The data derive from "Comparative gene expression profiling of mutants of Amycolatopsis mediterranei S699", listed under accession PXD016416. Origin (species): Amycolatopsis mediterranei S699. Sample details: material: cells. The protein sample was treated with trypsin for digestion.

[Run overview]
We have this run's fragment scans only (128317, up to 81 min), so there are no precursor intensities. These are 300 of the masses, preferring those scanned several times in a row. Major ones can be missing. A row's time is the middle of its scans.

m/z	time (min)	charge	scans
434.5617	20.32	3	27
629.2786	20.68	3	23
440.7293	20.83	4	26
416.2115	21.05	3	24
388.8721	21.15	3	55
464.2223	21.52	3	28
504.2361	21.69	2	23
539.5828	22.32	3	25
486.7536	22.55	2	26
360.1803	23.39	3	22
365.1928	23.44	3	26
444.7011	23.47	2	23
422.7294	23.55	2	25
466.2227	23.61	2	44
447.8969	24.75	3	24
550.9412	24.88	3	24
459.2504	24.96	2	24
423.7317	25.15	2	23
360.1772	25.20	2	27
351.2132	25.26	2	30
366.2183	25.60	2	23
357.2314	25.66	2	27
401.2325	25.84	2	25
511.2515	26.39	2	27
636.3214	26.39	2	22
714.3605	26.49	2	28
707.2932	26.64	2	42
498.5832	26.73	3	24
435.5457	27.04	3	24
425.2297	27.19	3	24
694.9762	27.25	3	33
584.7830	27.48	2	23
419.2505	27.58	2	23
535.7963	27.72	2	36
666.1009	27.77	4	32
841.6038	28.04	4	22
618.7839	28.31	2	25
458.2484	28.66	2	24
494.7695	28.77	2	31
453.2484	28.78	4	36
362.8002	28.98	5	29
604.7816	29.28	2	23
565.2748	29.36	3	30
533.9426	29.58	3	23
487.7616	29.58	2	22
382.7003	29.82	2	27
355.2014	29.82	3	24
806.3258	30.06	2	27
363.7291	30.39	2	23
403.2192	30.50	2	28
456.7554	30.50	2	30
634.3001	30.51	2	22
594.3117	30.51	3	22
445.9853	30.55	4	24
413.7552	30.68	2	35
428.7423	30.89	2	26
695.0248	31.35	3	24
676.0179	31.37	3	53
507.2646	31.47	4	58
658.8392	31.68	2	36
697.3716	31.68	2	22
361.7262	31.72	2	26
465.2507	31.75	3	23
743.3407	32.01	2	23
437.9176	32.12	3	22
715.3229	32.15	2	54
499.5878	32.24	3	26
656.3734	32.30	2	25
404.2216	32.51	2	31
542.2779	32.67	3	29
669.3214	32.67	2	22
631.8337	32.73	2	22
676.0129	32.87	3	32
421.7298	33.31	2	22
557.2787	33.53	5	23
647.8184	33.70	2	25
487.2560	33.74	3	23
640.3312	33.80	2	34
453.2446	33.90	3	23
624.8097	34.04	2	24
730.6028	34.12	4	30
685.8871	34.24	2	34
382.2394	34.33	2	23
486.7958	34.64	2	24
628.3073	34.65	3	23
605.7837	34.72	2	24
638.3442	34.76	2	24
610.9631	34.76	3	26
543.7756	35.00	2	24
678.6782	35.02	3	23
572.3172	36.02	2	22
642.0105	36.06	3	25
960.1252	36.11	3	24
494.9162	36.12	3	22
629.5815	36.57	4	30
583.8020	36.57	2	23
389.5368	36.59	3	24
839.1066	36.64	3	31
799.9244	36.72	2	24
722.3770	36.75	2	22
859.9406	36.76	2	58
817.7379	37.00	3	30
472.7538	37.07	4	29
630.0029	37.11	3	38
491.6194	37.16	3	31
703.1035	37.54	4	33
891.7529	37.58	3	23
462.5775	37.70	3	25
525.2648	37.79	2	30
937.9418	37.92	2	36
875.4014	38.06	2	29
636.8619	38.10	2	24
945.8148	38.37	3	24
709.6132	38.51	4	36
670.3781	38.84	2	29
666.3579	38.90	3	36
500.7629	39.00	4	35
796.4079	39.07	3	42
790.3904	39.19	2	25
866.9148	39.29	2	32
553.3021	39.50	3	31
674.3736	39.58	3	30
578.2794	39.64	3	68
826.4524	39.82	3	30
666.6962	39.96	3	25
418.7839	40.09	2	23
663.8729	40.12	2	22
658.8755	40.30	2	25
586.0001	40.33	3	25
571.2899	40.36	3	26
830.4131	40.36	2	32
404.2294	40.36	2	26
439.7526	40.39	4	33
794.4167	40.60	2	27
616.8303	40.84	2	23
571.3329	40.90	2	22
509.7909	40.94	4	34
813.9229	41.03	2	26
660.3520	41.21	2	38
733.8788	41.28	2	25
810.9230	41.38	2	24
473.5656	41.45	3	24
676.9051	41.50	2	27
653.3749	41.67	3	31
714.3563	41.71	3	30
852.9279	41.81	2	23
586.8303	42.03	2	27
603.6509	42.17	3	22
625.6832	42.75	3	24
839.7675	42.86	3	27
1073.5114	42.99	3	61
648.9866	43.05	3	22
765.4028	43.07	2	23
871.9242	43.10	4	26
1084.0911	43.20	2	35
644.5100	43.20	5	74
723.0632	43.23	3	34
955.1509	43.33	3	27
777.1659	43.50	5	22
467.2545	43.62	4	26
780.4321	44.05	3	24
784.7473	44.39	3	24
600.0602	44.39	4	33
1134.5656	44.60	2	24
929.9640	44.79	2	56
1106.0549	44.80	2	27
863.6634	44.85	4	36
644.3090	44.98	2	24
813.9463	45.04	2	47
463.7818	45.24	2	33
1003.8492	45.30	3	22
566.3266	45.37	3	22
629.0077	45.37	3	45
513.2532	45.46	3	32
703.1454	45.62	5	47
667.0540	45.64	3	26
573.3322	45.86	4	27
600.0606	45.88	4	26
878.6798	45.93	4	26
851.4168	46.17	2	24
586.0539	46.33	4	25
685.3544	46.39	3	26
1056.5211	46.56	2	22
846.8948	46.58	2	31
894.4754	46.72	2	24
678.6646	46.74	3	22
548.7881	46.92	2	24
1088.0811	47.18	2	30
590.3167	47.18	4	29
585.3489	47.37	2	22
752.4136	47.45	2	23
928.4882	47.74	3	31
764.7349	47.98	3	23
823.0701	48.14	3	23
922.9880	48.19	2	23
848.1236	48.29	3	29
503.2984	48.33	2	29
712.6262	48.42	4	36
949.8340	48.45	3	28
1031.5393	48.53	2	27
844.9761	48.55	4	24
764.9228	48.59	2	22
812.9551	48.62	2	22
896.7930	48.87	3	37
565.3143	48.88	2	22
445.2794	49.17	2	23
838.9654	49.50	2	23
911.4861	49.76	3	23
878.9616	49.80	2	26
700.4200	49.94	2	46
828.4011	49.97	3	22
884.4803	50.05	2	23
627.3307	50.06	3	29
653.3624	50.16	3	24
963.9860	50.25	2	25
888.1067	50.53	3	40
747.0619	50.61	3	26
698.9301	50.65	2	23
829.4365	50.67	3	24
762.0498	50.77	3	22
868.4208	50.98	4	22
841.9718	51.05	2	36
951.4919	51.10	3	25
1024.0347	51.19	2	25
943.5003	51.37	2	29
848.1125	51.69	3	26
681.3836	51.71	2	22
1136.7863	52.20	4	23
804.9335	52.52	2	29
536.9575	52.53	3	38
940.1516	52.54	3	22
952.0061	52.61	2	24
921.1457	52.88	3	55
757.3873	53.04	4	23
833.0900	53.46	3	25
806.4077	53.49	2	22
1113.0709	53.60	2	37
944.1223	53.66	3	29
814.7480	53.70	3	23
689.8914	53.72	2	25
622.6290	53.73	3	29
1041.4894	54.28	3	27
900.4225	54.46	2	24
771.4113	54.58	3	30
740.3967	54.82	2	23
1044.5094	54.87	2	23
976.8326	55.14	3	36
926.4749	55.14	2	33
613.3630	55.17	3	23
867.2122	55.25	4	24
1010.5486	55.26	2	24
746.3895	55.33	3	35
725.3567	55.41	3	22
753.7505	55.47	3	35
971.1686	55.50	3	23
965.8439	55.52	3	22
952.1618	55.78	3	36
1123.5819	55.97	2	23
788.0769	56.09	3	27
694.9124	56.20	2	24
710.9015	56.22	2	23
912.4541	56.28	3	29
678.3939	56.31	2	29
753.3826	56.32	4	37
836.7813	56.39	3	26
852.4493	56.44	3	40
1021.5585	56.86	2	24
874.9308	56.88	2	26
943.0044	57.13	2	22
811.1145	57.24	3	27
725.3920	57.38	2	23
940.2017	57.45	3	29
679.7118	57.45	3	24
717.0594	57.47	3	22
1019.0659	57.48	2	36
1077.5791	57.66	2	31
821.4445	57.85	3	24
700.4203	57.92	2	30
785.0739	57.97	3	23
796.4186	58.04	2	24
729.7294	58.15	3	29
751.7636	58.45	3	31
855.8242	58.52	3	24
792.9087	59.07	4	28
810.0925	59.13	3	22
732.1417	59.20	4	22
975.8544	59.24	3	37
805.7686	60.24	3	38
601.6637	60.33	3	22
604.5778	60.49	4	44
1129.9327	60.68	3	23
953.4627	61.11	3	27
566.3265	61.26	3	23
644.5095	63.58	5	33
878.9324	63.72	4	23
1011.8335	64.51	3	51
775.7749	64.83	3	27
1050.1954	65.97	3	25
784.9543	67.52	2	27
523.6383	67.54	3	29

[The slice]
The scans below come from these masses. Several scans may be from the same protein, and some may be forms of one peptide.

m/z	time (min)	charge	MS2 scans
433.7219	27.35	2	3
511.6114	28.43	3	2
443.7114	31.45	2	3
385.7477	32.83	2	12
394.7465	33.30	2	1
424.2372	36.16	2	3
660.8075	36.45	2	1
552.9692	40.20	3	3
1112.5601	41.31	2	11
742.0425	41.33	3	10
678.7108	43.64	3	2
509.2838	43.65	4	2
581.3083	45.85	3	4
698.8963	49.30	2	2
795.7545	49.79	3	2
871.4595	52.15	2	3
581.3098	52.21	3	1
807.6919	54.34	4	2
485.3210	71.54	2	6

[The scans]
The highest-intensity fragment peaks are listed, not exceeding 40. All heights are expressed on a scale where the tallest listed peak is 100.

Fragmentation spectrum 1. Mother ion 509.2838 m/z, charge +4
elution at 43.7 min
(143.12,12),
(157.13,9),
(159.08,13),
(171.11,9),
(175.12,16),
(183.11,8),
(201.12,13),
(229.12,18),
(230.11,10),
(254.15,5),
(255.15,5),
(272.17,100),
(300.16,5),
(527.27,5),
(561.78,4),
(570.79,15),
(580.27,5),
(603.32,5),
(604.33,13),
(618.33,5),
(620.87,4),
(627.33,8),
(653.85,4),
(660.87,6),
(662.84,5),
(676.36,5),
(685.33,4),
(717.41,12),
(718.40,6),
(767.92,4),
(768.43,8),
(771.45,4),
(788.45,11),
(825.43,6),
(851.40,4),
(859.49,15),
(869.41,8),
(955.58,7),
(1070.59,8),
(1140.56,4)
Fragment annotation: y(1) 175.12, y(2) 272.17, b(2) 229.12, b(3) 300.16, b(10) 1070.59, b(12)(2+) 660.87, y(2)-NH3 255.15, a(2) 201.12
Best match: LDAIYGRPIALHVEVDPR (prob. 90%)

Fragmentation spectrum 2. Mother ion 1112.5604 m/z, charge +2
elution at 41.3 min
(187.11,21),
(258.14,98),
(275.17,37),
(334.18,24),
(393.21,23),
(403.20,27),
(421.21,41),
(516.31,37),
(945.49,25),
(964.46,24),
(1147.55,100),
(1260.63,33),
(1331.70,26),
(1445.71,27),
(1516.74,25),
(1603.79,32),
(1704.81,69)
Fragment annotation: y(3) 275.17, y(5) 516.31, y(9) 945.49, y(11) 1147.55, y(12) 1260.63, y(14) 1445.71, y(15) 1516.74, y(16) 1603.79, y(17) 1704.81, b(2) 187.11, b(3) 258.14, b(4) 421.21, b(10) 964.46, b(4)-H2O 403.20, a(4) 393.21, VAY internal 334.18
Best match: SVAYVTSANALSDEQTAQLGAK (prob. 99%)

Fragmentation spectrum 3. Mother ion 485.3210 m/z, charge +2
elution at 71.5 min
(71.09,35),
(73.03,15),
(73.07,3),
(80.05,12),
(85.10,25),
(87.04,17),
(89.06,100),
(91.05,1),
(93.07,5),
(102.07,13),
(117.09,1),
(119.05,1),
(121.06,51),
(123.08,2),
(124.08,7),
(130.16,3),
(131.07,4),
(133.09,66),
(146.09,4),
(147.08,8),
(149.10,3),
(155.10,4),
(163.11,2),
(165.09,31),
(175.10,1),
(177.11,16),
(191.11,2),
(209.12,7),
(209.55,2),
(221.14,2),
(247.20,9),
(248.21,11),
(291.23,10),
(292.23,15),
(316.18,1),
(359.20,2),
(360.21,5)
Fragment annotation: -
Best match: no confident match

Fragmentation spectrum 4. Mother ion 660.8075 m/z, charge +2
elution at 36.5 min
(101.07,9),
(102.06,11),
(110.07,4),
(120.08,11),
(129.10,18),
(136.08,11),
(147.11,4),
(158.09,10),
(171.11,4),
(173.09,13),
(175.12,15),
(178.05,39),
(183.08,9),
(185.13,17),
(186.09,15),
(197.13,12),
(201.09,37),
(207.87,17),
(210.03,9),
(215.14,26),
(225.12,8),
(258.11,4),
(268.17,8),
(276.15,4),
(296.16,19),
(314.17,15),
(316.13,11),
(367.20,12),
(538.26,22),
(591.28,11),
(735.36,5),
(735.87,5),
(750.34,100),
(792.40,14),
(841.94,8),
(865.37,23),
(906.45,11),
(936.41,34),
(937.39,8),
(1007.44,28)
Fragment annotation: y(1) 175.12, y(4) 538.26, y(6) 750.34, y(7) 865.37, y(8) 936.41, y(9) 1007.44, b(2) 201.09, b(3) 314.17, y(1)-NH3 158.09, b(2)-H2O 183.08, b(3)-H2O 296.16, b(4)-H2O 367.20, a(1) 102.06, a(2) 173.09, AL internal 185.13, AAD internal 258.11, imm F 120.08
Best match: EALAADPDSFER (prob. 99%)

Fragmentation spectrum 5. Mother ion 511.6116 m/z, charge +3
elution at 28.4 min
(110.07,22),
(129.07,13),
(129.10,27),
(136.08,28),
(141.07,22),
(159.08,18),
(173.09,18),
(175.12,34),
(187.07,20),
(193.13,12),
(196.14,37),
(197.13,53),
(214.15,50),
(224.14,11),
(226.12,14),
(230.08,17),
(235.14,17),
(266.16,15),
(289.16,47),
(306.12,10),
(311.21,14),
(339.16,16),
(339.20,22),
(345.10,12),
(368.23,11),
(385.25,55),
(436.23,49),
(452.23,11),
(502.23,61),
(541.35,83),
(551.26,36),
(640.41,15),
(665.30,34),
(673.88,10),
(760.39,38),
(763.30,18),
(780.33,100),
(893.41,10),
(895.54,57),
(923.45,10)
Fragment annotation: y(1) 175.12, y(3) 385.25, y(3)(2+) 193.13, y(5) 541.35, y(6) 640.41, y(9) 895.54, y(13)(2+) 673.88, b(2) 187.07, b(9) 893.41, y(3)-NH3 368.23, a(2) 159.08, GEHK internal 452.23, imm H 110.07
Best match: ADGEHKPGTVGVPLR (prob. 90%)
Likely co-fragmented peptide: QIDNDFGGR, 2+, precursor 511.24. Ions: y(3) 289.16, y(4) 436.23, y(5) 551.26, y(6) 665.30, y(7) 780.33

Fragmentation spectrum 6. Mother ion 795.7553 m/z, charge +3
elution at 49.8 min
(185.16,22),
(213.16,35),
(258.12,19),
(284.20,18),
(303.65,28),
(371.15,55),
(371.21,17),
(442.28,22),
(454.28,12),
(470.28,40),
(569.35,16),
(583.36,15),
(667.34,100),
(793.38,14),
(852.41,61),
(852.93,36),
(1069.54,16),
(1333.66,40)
Fragment annotation: y(4) 454.28, y(13)(2+) 667.34, y(17)(2+) 852.41, b(2) 213.16, b(3) 284.20, b(4) 470.28, b(5) 583.36, a(2) 185.16, a(4) 442.28, AW internal 258.12, PSGE internal 371.15, AWI internal 371.21
Best match: IVAWIVPSGEPPAADELADHVAK (prob. 90%)

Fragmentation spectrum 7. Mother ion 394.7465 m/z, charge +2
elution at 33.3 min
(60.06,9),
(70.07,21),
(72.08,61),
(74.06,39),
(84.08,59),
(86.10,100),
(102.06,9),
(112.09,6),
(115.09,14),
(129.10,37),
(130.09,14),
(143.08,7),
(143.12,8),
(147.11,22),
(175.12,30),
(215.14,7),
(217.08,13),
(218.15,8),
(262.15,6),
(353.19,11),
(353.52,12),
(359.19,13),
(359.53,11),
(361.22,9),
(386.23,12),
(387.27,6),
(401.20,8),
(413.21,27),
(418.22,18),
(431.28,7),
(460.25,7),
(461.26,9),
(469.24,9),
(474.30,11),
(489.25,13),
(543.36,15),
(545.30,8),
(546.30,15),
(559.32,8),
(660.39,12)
Fragment annotation: y(1) 147.11, y(6) 660.39, y(1)-H2O 129.10, y(1)-NH3 130.09, precursor-NH3(2+) 386.23, ATDL internal 401.20, imm T 74.06, imm K-NH3 84.08, imm L/I 86.10
Best match: KATDLIK (prob. 90%)

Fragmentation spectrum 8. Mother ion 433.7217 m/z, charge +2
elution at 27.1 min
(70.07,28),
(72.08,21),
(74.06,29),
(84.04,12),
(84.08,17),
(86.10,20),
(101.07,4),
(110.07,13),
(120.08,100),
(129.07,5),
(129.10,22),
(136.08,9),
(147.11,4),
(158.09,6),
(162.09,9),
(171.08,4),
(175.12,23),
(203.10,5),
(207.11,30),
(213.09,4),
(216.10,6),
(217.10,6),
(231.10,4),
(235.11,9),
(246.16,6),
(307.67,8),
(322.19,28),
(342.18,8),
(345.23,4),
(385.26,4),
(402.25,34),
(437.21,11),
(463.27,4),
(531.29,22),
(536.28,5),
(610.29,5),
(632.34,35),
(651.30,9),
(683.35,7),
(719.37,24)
Fragment annotation: y(1) 175.12, y(2) 246.16, y(3) 345.23, y(4) 402.25, y(5) 531.29, y(6) 632.34, y(7) 719.37, b(2) 235.11, y(1)-NH3 158.09, y(6)-H2O(2+) 307.67, b(2)-H2O 217.10, a(2) 207.11, TE-CO internal 203.10, TE-H2O internal 213.09, TE internal 231.10, imm V 72.08, imm T 74.06, imm E-H2O 84.04, imm F 120.08
Best match: FSTEGVAR (prob. 99%)

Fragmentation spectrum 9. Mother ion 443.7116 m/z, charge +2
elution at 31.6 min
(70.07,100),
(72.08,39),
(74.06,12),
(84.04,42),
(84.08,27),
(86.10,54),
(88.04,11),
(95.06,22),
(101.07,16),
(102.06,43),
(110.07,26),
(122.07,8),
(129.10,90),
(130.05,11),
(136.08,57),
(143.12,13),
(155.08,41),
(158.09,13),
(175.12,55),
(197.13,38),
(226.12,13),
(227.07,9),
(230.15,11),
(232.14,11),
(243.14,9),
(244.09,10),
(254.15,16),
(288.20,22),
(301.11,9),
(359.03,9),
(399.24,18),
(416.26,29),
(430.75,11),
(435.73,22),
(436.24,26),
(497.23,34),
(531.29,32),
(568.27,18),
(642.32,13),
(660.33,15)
Fragment annotation: -
Best match: unidentified

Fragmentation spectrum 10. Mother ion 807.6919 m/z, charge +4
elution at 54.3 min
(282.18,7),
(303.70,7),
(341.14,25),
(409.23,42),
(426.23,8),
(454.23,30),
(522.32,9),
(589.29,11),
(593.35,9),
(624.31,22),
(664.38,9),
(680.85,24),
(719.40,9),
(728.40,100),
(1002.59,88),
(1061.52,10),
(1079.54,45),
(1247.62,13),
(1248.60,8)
Fragment annotation: y(3) 409.23, y(4) 522.32, y(5) 593.35, y(6) 664.38, y(10) 1002.59, y(15)(2+) 728.40, b(10) 1079.54, b(12) 1247.62, b(12)(2+) 624.31, b(13)(2+) 680.85, y(15)-H2O(2+) 719.40, b(10)-H2O 1061.52, PGAD internal 341.14, PGADL internal 454.23
Best match: ELAHILADSEPALVLAEPGADLPAGLAALPHR (prob. 90%)

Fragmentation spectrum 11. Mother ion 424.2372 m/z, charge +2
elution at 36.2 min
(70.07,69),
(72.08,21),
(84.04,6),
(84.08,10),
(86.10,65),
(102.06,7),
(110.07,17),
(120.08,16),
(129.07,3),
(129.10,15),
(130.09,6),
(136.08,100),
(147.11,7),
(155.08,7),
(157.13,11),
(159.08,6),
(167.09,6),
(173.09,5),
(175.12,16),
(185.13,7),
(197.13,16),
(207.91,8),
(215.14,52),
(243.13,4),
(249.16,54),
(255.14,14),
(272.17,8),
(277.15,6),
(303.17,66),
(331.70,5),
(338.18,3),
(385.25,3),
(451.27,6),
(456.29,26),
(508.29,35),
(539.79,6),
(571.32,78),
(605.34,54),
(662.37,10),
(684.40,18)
Fragment annotation: y(1) 175.12, y(2) 272.17, y(3) 385.25, y(4) 456.29, y(5) 571.32, y(6) 684.40, b(2) 277.15, y(2)-NH3 255.14, a(2) 249.16, AL-CO internal 157.13, AL internal 185.13, imm P 70.07, imm L/I 86.10, imm Y 136.08
Best match: YLDALPR (prob. 99%)

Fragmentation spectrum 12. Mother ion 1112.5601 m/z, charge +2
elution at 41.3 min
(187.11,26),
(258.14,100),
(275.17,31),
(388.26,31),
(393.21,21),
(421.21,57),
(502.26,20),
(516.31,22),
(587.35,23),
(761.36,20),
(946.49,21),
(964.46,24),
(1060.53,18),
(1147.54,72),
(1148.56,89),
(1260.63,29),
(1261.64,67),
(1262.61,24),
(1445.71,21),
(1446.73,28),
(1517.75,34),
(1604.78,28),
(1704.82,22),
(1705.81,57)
The same precursor as scan 2 and at about the same time. Recurring here: that scan's b(4), b(10), y(3), y(5), y(11), y(12), y(14) and y(17).
Fragment annotation: y(3) 275.17, y(4) 388.26, y(5) 516.31, y(6) 587.35, y(10) 1060.53, y(11) 1147.54, y(12) 1260.63, y(14) 1445.71, y(17) 1704.82, b(2) 187.11, b(3) 258.14, b(4) 421.21, b(10) 964.46, b(5)-H2O 502.26, b(13)-NH3 1262.61, a(4) 393.21, y(14) M+1 1446.73
Best match: SVAYVTSANALSDEQTAQLGAK (prob. 99%)

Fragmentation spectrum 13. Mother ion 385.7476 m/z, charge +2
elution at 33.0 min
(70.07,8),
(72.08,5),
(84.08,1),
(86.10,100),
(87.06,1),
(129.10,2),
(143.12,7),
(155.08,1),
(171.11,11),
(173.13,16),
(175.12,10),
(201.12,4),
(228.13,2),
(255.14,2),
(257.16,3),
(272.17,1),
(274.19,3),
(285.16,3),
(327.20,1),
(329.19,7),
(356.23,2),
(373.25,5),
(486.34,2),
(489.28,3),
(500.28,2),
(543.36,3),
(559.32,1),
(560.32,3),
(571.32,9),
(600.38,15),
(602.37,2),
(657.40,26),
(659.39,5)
Fragment annotation: y(1) 175.12, y(2) 274.19, y(3) 373.25, y(4) 486.34, y(5) 543.36, y(6) 600.38, y(7) 657.40, b(2) 171.11, b(3) 228.13, b(4) 285.16, y(2)-NH3 257.16, y(3)-NH3 356.23, a(2) 143.12, GGLV internal 327.20, imm V 72.08, imm L/I 86.10
Best match: LGGGLVVR (prob. 99%)

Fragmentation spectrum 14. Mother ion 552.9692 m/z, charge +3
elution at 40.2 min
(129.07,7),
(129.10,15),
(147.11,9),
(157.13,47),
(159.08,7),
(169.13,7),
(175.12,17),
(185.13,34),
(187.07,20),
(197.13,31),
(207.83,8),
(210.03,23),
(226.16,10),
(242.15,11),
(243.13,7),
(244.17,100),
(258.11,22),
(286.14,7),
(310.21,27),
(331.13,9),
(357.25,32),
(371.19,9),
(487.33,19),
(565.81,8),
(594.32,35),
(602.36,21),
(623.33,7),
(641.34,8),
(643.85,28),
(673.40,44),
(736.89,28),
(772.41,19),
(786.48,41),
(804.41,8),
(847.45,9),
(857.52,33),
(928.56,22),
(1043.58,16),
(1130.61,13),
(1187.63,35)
Fragment annotation: y(1) 175.12, y(4) 487.33, y(5) 602.36, y(6) 673.40, y(7) 786.48, y(8) 857.52, y(9) 928.56, y(10) 1043.58, y(11) 1130.61, y(11)(2+) 565.81, y(12) 1187.63, y(12)(2+) 594.32, y(13)(2+) 643.85, y(15)(2+) 736.89, y(16)(2+) 772.41, b(2) 185.13, b(3) 242.15, b(4) 371.19, a(2) 157.13, AG internal 129.07, GE-CO internal 159.08, GE internal 187.07, AGE internal 258.11, GEV internal 286.14, GSDA internal 331.13
Best match: IAGEVGSDAALADALKR (prob. 99%)

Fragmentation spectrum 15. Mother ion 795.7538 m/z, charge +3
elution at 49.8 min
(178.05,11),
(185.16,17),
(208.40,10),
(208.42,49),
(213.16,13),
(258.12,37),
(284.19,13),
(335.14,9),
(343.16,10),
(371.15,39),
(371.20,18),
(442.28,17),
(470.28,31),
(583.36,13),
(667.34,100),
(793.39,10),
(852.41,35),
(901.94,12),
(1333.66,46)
Same precursor as scan 6 and at about the same time. Shared peaks include that scan's b(2), b(3), b(4), b(5), y(13)(2+) and y(17)(2+).
Fragment annotation: y(13) 1333.66, y(13)(2+) 667.34, y(17)(2+) 852.41, y(18)(2+) 901.94, b(2) 213.16, b(3) 284.19, b(4) 470.28, b(5) 583.36, a(2) 185.16, a(4) 442.28, AW internal 258.12, PSGE internal 371.15, AWI internal 371.20
Best match: IVAWIVPSGEPPAADELADHVAK (prob. 90%)

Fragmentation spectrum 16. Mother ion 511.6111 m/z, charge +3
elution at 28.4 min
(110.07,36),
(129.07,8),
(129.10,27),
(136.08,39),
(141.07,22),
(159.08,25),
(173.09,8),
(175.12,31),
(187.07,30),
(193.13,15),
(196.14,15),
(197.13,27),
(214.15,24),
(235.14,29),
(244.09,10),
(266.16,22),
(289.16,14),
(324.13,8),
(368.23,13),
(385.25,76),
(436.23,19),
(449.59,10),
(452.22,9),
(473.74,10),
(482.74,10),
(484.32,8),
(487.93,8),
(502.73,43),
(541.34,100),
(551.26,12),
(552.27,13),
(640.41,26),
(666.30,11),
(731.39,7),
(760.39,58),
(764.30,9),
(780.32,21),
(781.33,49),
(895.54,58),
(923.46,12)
Same precursor as scan 5 and at about the same time. Shared peaks include scan 5's b(2), y(1), y(3), y(3)(2+), y(5), y(6) and y(9).
Fragment annotation: y(1) 175.12, y(3) 385.25, y(3)(2+) 193.13, y(4) 484.32, y(5) 541.34, y(6) 640.41, y(9) 895.54, y(13)(3+) 449.59, y(14)(2+) 731.39, y(14)(3+) 487.93, b(2) 187.07, b(3) 244.09, y(3)-NH3 368.23, a(2) 159.08, VP internal 197.13, HK internal 266.16, GEH internal 324.13, GEHK internal 452.22, imm H 110.07
Best match: ADGEHKPGTVGVPLR (prob. 99%)
Likely co-fragmented peptide: QIDNDFGGR, 2+, precursor 511.24. Ions: y(3) 289.16, y(4) 436.23, y(5) 551.26, y(7) 780.32

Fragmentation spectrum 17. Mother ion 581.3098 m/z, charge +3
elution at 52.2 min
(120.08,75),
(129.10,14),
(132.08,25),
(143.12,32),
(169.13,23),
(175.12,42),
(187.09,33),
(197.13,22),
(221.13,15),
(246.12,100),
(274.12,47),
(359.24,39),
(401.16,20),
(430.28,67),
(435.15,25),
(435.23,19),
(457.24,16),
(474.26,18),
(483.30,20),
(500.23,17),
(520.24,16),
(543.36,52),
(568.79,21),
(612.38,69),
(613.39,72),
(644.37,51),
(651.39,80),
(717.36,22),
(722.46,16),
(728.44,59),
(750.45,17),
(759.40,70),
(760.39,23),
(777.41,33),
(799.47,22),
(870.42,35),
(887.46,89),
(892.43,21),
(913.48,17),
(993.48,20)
Fragment annotation: y(1) 175.12, y(3) 359.24, y(4) 430.28, y(5) 543.36, y(7) 728.44, y(8) 799.47, b(4) 401.16, b(5) 500.23, a(2) 129.10
Best match: VGDEVIDGSAAGQLAALR (prob. 90%)

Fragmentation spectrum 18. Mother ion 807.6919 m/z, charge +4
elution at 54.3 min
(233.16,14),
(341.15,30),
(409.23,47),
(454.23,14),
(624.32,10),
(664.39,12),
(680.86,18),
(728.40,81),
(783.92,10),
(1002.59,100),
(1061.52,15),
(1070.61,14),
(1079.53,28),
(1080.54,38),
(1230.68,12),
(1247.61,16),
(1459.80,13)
The same precursor as scan 10 and at about the same time. Shared peaks include scan 10's b(10), b(12), b(12)(2+), b(13)(2+), y(3), y(6), y(10) and y(15)(2+).
Fragment annotation: y(3) 409.23, y(6) 664.39, y(10) 1002.59, y(12) 1230.68, y(15)(2+) 728.40, b(10) 1079.53, b(12) 1247.61, b(12)(2+) 624.32, b(13)(2+) 680.86, b(14) 1459.80, y(16)-H2O(2+) 783.92, b(10)-H2O 1061.52, PGAD internal 341.15, PGADL internal 454.23, b(10) M+1 1080.54
Best match: ELAHILADSEPALVLAEPGADLPAGLAALPHR (prob. 90%)

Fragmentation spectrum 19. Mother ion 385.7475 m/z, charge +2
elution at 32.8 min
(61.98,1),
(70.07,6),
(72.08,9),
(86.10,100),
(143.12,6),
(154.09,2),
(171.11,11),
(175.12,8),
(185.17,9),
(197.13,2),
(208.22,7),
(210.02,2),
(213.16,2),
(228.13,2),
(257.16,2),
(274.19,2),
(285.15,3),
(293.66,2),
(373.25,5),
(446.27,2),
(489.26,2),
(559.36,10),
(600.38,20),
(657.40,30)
Same precursor as scan 13 and at about the same time. Recurring here: that scan's b(2), b(3), b(4), y(1), y(2), y(3), y(6) and y(7).
Fragment annotation: y(1) 175.12, y(2) 274.19, y(3) 373.25, y(6) 600.38, y(7) 657.40, b(2) 171.11, b(3) 228.13, b(4) 285.15, y(2)-NH3 257.16, a(2) 143.12, LV-CO internal 185.17, LV internal 213.16, imm V 72.08, imm L/I 86.10
Best match: LGGGLVVR (prob. 99%)

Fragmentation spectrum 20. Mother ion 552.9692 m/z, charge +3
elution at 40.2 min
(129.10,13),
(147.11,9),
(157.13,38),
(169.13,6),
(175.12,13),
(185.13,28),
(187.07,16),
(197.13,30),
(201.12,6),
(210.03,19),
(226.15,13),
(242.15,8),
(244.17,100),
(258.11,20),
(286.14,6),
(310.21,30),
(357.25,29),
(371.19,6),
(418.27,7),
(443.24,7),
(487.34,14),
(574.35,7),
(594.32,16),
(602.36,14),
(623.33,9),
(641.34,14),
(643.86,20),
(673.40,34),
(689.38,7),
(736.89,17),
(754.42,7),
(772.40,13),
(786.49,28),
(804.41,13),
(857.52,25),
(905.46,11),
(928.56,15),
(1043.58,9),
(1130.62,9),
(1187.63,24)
Same precursor as scan 14 and at about the same time. Recurring here: that scan's y(9), y(10), y(11), y(12), y(12)(2+), y(13)(2+), y(15)(2+) and y(16)(2+).
Fragment annotation: y(1) 175.12, y(4) 487.34, y(5) 602.36, y(6) 673.40, y(7) 786.49, y(8) 857.52, y(9) 928.56, y(10) 1043.58, y(11) 1130.62, y(12) 1187.63, y(12)(2+) 594.32, y(13)(2+) 643.86, y(15)(2+) 736.89, y(16)(2+) 772.40, b(2) 185.13, b(3) 242.15, b(4) 371.19, a(2) 157.13, GE internal 187.07, AGE internal 258.11, GEV internal 286.14
Best match: IAGEVGSDAALADALKR (prob. 99%)
Likely co-fragmented peptide: KWGAPTITNDGVSIAK, 3+, precursor 553.30. Ions: y(1) 147.11, y(4) 418.27, b(4) 443.24, y(6) 574.35, b(6) 641.34, y(7) 689.38, b(7) 754.42

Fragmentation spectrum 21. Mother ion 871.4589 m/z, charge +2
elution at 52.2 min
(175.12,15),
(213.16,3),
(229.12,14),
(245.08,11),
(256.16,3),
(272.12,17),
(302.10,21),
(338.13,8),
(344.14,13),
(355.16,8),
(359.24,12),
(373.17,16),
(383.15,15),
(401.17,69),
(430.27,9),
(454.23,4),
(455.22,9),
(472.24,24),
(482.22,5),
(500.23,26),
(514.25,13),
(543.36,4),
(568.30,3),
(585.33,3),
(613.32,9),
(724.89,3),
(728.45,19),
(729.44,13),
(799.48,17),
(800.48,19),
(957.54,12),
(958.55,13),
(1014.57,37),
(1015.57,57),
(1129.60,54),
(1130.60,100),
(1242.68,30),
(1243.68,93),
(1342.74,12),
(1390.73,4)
Same neutral mass as scan 17, at another charge and at about the same time. Recurring here: that scan's b(4), b(5), y(1), y(3), y(4), y(5), y(7) and y(8).
Fragment annotation: y(1) 175.12, y(3) 359.24, y(4) 430.27, y(5) 543.36, y(7) 728.45, y(8) 799.48, y(10) 957.54, y(11) 1014.57, y(12) 1129.60, y(13) 1242.68, b(3) 272.12, b(4) 401.17, b(5) 500.23, b(6) 613.32, b(4)-H2O 383.15, b(5)-H2O 482.22, a(4) 373.17, a(5) 472.24, a(6) 585.33, VI internal 213.16, EV internal 229.12, DE internal 245.08, LAA internal 256.16, GDE internal 302.10, DEV internal 344.14, y(10) M+1 958.55
Best match: VGDEVIDGSAAGQLAALR (prob. 99%)

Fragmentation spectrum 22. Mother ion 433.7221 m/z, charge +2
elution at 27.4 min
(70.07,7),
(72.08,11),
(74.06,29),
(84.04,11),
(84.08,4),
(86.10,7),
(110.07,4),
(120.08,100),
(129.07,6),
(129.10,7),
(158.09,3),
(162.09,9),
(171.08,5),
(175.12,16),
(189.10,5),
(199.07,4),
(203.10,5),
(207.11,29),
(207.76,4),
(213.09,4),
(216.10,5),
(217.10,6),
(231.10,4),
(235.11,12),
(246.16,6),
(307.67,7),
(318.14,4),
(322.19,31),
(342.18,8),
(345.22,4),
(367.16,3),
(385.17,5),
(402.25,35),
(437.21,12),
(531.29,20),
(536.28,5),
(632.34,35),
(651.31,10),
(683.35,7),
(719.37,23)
The same precursor as scan 8 and at about the same time. Recurring here: that scan's b(2), y(1), y(2), y(3), y(4), y(5), y(6) and y(7).
Fragment annotation: y(1) 175.12, y(2) 246.16, y(3) 345.22, y(4) 402.25, y(5) 531.29, y(6) 632.34, y(7) 719.37, b(2) 235.11, y(1)-NH3 158.09, y(6)-H2O(2+) 307.67, b(2)-H2O 217.10, b(3)-H2O 318.14, a(2) 207.11, TE-CO internal 203.10, TE-H2O internal 213.09, TE internal 231.10, imm V 72.08, imm T 74.06, imm E-H2O 84.04, imm F 120.08
Best match: FSTEGVAR (prob. 99%)

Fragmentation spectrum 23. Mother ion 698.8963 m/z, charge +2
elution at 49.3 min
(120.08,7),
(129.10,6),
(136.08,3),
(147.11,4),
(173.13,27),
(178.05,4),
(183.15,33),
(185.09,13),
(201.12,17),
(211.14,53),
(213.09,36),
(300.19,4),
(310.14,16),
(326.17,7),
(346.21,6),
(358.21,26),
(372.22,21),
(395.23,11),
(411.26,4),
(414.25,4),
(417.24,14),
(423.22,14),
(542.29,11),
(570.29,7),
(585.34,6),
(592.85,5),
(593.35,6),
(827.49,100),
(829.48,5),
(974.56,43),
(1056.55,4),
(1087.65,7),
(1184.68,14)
Fragment annotation: y(1) 147.11, y(4) 346.21, y(5) 417.24, y(9) 827.49, y(9)(2+) 414.25, y(10) 974.56, y(11) 1087.65, y(12)(2+) 592.85, b(2) 213.09, b(3) 310.14, b(4) 423.22, b(5) 570.29, y(1)-H2O 129.10, y(2)-NH3 201.12, a(2) 185.09, a(4) 395.23, a(5) 542.29, PL-CO internal 183.15, PL internal 211.14, DPL internal 326.17, PLF internal 358.21, PTLV internal 411.26, imm F 120.08, y(12)(2+) M+1 593.35
Best match: PDPLFPTLVAGAAK (prob. 99%)

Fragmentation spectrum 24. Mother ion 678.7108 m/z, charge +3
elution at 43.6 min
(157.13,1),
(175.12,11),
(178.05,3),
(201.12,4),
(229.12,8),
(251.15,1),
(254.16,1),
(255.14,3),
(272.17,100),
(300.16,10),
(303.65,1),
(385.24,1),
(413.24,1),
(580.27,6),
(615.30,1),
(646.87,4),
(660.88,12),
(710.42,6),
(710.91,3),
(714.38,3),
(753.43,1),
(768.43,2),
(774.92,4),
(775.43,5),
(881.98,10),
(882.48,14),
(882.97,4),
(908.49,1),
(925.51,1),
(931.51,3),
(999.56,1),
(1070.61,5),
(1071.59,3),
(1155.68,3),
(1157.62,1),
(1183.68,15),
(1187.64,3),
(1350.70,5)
The same neutral mass as scan 1, at another charge and at about the same time. Recurring here: that scan's b(2), b(3), b(12)(2+), y(1) and y(2).
Fragment annotation: y(1) 175.12, y(2) 272.17, y(6) 714.38, b(2) 229.12, b(3) 300.16, b(4) 413.24, b(9) 999.56, b(11) 1183.68, b(12)(2+) 660.88, b(13)(2+) 710.42, b(14)(2+) 774.92, b(16)(2+) 881.98, y(2)-H2O 254.16, y(2)-NH3 255.14, a(2) 201.12, a(4) 385.24, a(11) 1155.68, LH internal 251.15, b(16)(2+) M+1 882.48
Best match: LDAIYGRPIALHVEVDPR (prob. 99%)

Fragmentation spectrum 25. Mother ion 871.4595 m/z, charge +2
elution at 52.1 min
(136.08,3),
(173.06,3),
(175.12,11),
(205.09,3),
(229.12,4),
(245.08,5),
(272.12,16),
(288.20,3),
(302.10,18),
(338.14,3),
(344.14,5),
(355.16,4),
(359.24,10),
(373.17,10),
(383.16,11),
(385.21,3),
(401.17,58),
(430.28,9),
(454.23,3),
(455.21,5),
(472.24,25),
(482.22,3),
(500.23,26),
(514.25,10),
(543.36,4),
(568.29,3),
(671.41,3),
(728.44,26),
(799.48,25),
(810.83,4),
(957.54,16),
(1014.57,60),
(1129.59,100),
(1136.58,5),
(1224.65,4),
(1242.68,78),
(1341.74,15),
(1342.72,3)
Same precursor as scan 21 and at about the same time. Recurring here: scan 21's y(4), y(5), y(7), y(8), y(10), y(11), y(12) and y(13).
Fragment annotation: y(1) 175.12, y(2) 288.20, y(3) 359.24, y(4) 430.28, y(5) 543.36, y(7) 728.44, y(8) 799.48, y(10) 957.54, y(11) 1014.57, y(12) 1129.59, y(13) 1242.68, y(14) 1341.74, b(3) 272.12, b(4) 401.17, b(5) 500.23, b(4)-H2O 383.16, b(5)-H2O 482.22, a(4) 373.17, a(5) 472.24, GD internal 173.06, EV internal 229.12, DE internal 245.08, GDE internal 302.10, DEV internal 344.14, VIDG internal 385.21
Best match: VGDEVIDGSAAGQLAALR (prob. 99%)

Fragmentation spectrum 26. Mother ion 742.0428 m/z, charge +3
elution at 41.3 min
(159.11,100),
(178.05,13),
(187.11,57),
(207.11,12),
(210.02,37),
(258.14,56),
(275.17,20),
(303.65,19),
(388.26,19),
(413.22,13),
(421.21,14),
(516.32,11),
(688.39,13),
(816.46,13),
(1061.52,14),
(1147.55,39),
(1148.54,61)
The same neutral mass as scan 2, at another charge and at about the same time. The peaks in common include scan 2's b(2), b(3), b(4), y(3), y(5) and y(11).
Fragment annotation: y(3) 275.17, y(4) 388.26, y(5) 516.32, y(7) 688.39, y(8) 816.46, y(11) 1147.55, b(2) 187.11, b(3) 258.14, b(4) 421.21, a(2) 159.11
Best match: SVAYVTSANALSDEQTAQLGAK (prob. 90%)

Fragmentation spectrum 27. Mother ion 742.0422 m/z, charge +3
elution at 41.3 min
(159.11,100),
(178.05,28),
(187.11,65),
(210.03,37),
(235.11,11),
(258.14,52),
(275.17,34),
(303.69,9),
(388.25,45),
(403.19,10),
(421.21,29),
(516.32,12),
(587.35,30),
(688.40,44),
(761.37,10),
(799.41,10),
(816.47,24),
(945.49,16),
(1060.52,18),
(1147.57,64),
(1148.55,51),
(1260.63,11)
Same neutral mass as scan 12, in a different charge state and at about the same time. The peaks in common include scan 12's b(4), y(3), y(4), y(5), y(6), y(10), y(11) and y(12).
Fragment annotation: y(3) 275.17, y(4) 388.25, y(5) 516.32, y(6) 587.35, y(7) 688.40, y(8) 816.47, y(9) 945.49, y(10) 1060.52, y(11) 1147.57, y(12) 1260.63, b(2) 187.11, b(3) 258.14, b(4) 421.21, b(4)-H2O 403.19, b(8)-H2O 761.37, a(2) 159.11, AY internal 235.11
Best match: SVAYVTSANALSDEQTAQLGAK (prob. 99%)

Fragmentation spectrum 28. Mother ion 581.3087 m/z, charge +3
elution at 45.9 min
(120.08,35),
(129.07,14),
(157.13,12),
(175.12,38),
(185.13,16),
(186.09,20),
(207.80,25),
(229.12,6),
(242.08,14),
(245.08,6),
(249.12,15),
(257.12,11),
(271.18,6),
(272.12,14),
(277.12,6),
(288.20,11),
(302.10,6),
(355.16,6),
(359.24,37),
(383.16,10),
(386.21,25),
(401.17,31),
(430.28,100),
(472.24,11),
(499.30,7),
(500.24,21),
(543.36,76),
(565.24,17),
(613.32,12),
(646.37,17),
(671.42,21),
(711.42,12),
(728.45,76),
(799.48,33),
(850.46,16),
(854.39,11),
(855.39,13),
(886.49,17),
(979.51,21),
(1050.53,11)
Same neutral mass as scan 25, in a different charge state, but 6 min earlier. The peaks in common include scan 25's b(5), y(1), y(2), y(3), y(4), y(5), y(7) and y(8).
Fragment annotation: y(1) 175.12, y(2) 288.20, y(3) 359.24, y(4) 430.28, y(5) 543.36, y(6) 671.42, y(7) 728.45, y(8) 799.48, b(3) 272.12, b(4) 401.17, b(5) 500.24, b(6) 613.32, y(2)-NH3 271.18, y(7)-NH3 711.42, b(4)-H2O 383.16, b(9)-H2O 854.39, a(5) 472.24, AG internal 129.07, LA-CO internal 157.13, LA internal 185.13, GQ internal 186.09, EV internal 229.12, DE internal 245.08, AGQ internal 257.12, GDE internal 302.10
Best match: VGDEVIDGSAAGQLAALR (prob. 99%)

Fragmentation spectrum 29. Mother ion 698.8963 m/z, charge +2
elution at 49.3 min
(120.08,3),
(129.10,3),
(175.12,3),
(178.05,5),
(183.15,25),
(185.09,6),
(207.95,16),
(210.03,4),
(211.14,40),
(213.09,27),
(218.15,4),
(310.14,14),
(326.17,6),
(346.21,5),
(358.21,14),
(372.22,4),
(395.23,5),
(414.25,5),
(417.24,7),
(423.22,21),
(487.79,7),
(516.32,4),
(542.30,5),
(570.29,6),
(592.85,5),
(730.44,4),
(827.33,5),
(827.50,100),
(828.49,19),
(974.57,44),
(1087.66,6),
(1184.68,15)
The same precursor as scan 23 and at about the same time. Shared peaks include scan 23's b(5), y(4), y(5), y(9), y(9)(2+), y(10), y(11) and y(12)(2+).
Fragment annotation: y(2) 218.15, y(4) 346.21, y(5) 417.24, y(6) 516.32, y(8) 730.44, y(9) 827.50, y(9)(2+) 414.25, y(10) 974.57, y(10)(2+) 487.79, y(11) 1087.66, y(12) 1184.68, y(12)(2+) 592.85, b(2) 213.09, b(3) 310.14, b(4) 423.22, b(5) 570.29, y(1)-H2O 129.10, a(2) 185.09, a(4) 395.23, a(5) 542.30, PL-CO internal 183.15, PL internal 211.14, PLF internal 358.21, imm F 120.08
Best match: PDPLFPTLVAGAAK (prob. 99%)

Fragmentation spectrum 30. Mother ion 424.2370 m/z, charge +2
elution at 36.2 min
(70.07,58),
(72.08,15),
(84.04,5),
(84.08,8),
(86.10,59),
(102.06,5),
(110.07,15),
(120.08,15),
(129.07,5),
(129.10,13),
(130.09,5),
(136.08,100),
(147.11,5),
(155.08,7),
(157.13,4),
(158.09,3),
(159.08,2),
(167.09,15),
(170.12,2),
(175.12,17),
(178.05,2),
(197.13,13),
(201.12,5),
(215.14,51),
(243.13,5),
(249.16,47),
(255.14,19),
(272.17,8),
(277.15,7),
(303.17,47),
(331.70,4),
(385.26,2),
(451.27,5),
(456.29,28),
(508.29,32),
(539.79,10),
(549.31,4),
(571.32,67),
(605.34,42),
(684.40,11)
The same precursor as scan 11 and at about the same time. Shared peaks include scan 11's b(2), y(1), y(2), y(3), y(4), y(5) and y(6).
Fragment annotation: y(1) 175.12, y(2) 272.17, y(3) 385.26, y(4) 456.29, y(5) 571.32, y(6) 684.40, b(2) 277.15, y(1)-NH3 158.09, y(2)-NH3 255.14, a(2) 249.16, imm P 70.07, imm L/I 86.10, imm Y 136.08
Best match: YLDALPR (prob. 99%)

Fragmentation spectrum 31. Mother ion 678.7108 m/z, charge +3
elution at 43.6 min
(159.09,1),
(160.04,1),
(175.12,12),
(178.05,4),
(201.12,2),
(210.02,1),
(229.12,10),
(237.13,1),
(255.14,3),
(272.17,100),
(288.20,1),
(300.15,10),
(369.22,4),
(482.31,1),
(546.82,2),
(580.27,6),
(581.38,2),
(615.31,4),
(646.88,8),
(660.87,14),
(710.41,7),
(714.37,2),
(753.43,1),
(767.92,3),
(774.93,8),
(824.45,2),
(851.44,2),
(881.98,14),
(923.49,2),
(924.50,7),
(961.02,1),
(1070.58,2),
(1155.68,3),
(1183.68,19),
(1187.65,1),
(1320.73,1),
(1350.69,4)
Same precursor as scan 24 and at about the same time. Shared peaks include that scan's b(3), b(11), b(12)(2+), b(13)(2+), b(14)(2+), b(16)(2+), y(1) and y(2).
Fragment annotation: y(1) 175.12, y(2) 272.17, y(5) 615.31, y(7) 851.44, y(17)(2+) 961.02, b(2) 229.12, b(3) 300.15, b(11) 1183.68, b(12) 1320.73, b(12)(2+) 660.87, b(13)(2+) 710.41, b(14)(2+) 774.93, b(15)(2+) 824.45, b(16)(2+) 881.98, y(2)-NH3 255.14, a(2) 201.12, HV internal 237.13
Best match: LDAIYGRPIALHVEVDPR (prob. 99%)

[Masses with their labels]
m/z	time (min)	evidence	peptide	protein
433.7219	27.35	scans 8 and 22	FSTEGVAR	Acyl-CoA synthetase (A0A9R0U663)
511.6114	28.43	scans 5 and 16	ADGEHKPGTVGVPLR	Acyl-CoA synthetase (A0A9R0U663)
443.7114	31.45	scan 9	unknown	-
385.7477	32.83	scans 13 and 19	LGGGLVVR	atpH
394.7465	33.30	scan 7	KATDLIK	Acyl-CoA synthetase (A0A9R0U663)
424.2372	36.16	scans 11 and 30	YLDALPR	Acyl-CoA synthetase (A0A9R0U663)
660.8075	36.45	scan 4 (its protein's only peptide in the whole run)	EALAADPDSFER	Acyl-CoA synthetase (A0A9R0UCZ1) (rests on one peptide)
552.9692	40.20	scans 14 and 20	IAGEVGSDAALADALKR	Acyl-CoA synthetase (A0A9R0U663)
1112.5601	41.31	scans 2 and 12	SVAYVTSANALSDEQTAQLGAK	atpH
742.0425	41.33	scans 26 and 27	SVAYVTSANALSDEQTAQLGAK	atpH
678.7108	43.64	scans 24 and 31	LDAIYGRPIALHVEVDPR	atpH
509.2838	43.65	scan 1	LDAIYGRPIALHVEVDPR	atpH
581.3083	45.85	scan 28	VGDEVIDGSAAGQLAALR	atpH
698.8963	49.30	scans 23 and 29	PDPLFPTLVAGAAK	Acyl-CoA synthetase (A0A9R0U663)
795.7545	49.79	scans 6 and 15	IVAWIVPSGEPPAADELADHVAK	Acyl-CoA synthetase (A0A9R0U663)
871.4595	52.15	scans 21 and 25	VGDEVIDGSAAGQLAALR	atpH
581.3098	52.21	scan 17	VGDEVIDGSAAGQLAALR	atpH
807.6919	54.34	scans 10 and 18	ELAHILADSEPALVLAEPGADLPAGLAALPHR	Acyl-CoA synthetase (A0A9R0U663)
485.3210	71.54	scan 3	unknown	-

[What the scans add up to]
- Scans 1, 2, 12, 13, 17, 19, 21, 24, 25, 26, 27, 28 and 31: 4 peptides of ATP synthase subunit delta (atpH, A0A9R0P4Z2). These scans cover residues 203-268 of its 274 residues.
- Scans 5, 6, 7, 8, 10, 11, 14, 15, 16, 18, 20, 22, 23, 29 and 30: 8 peptides of Acyl-CoA synthetase (RAM_03805, A0A9R0U663). These scans cover residues 2-15, 81-112, 206-213, 232-248, 292-306, 376-382, 420-442 and 455-461 of its 474 residues.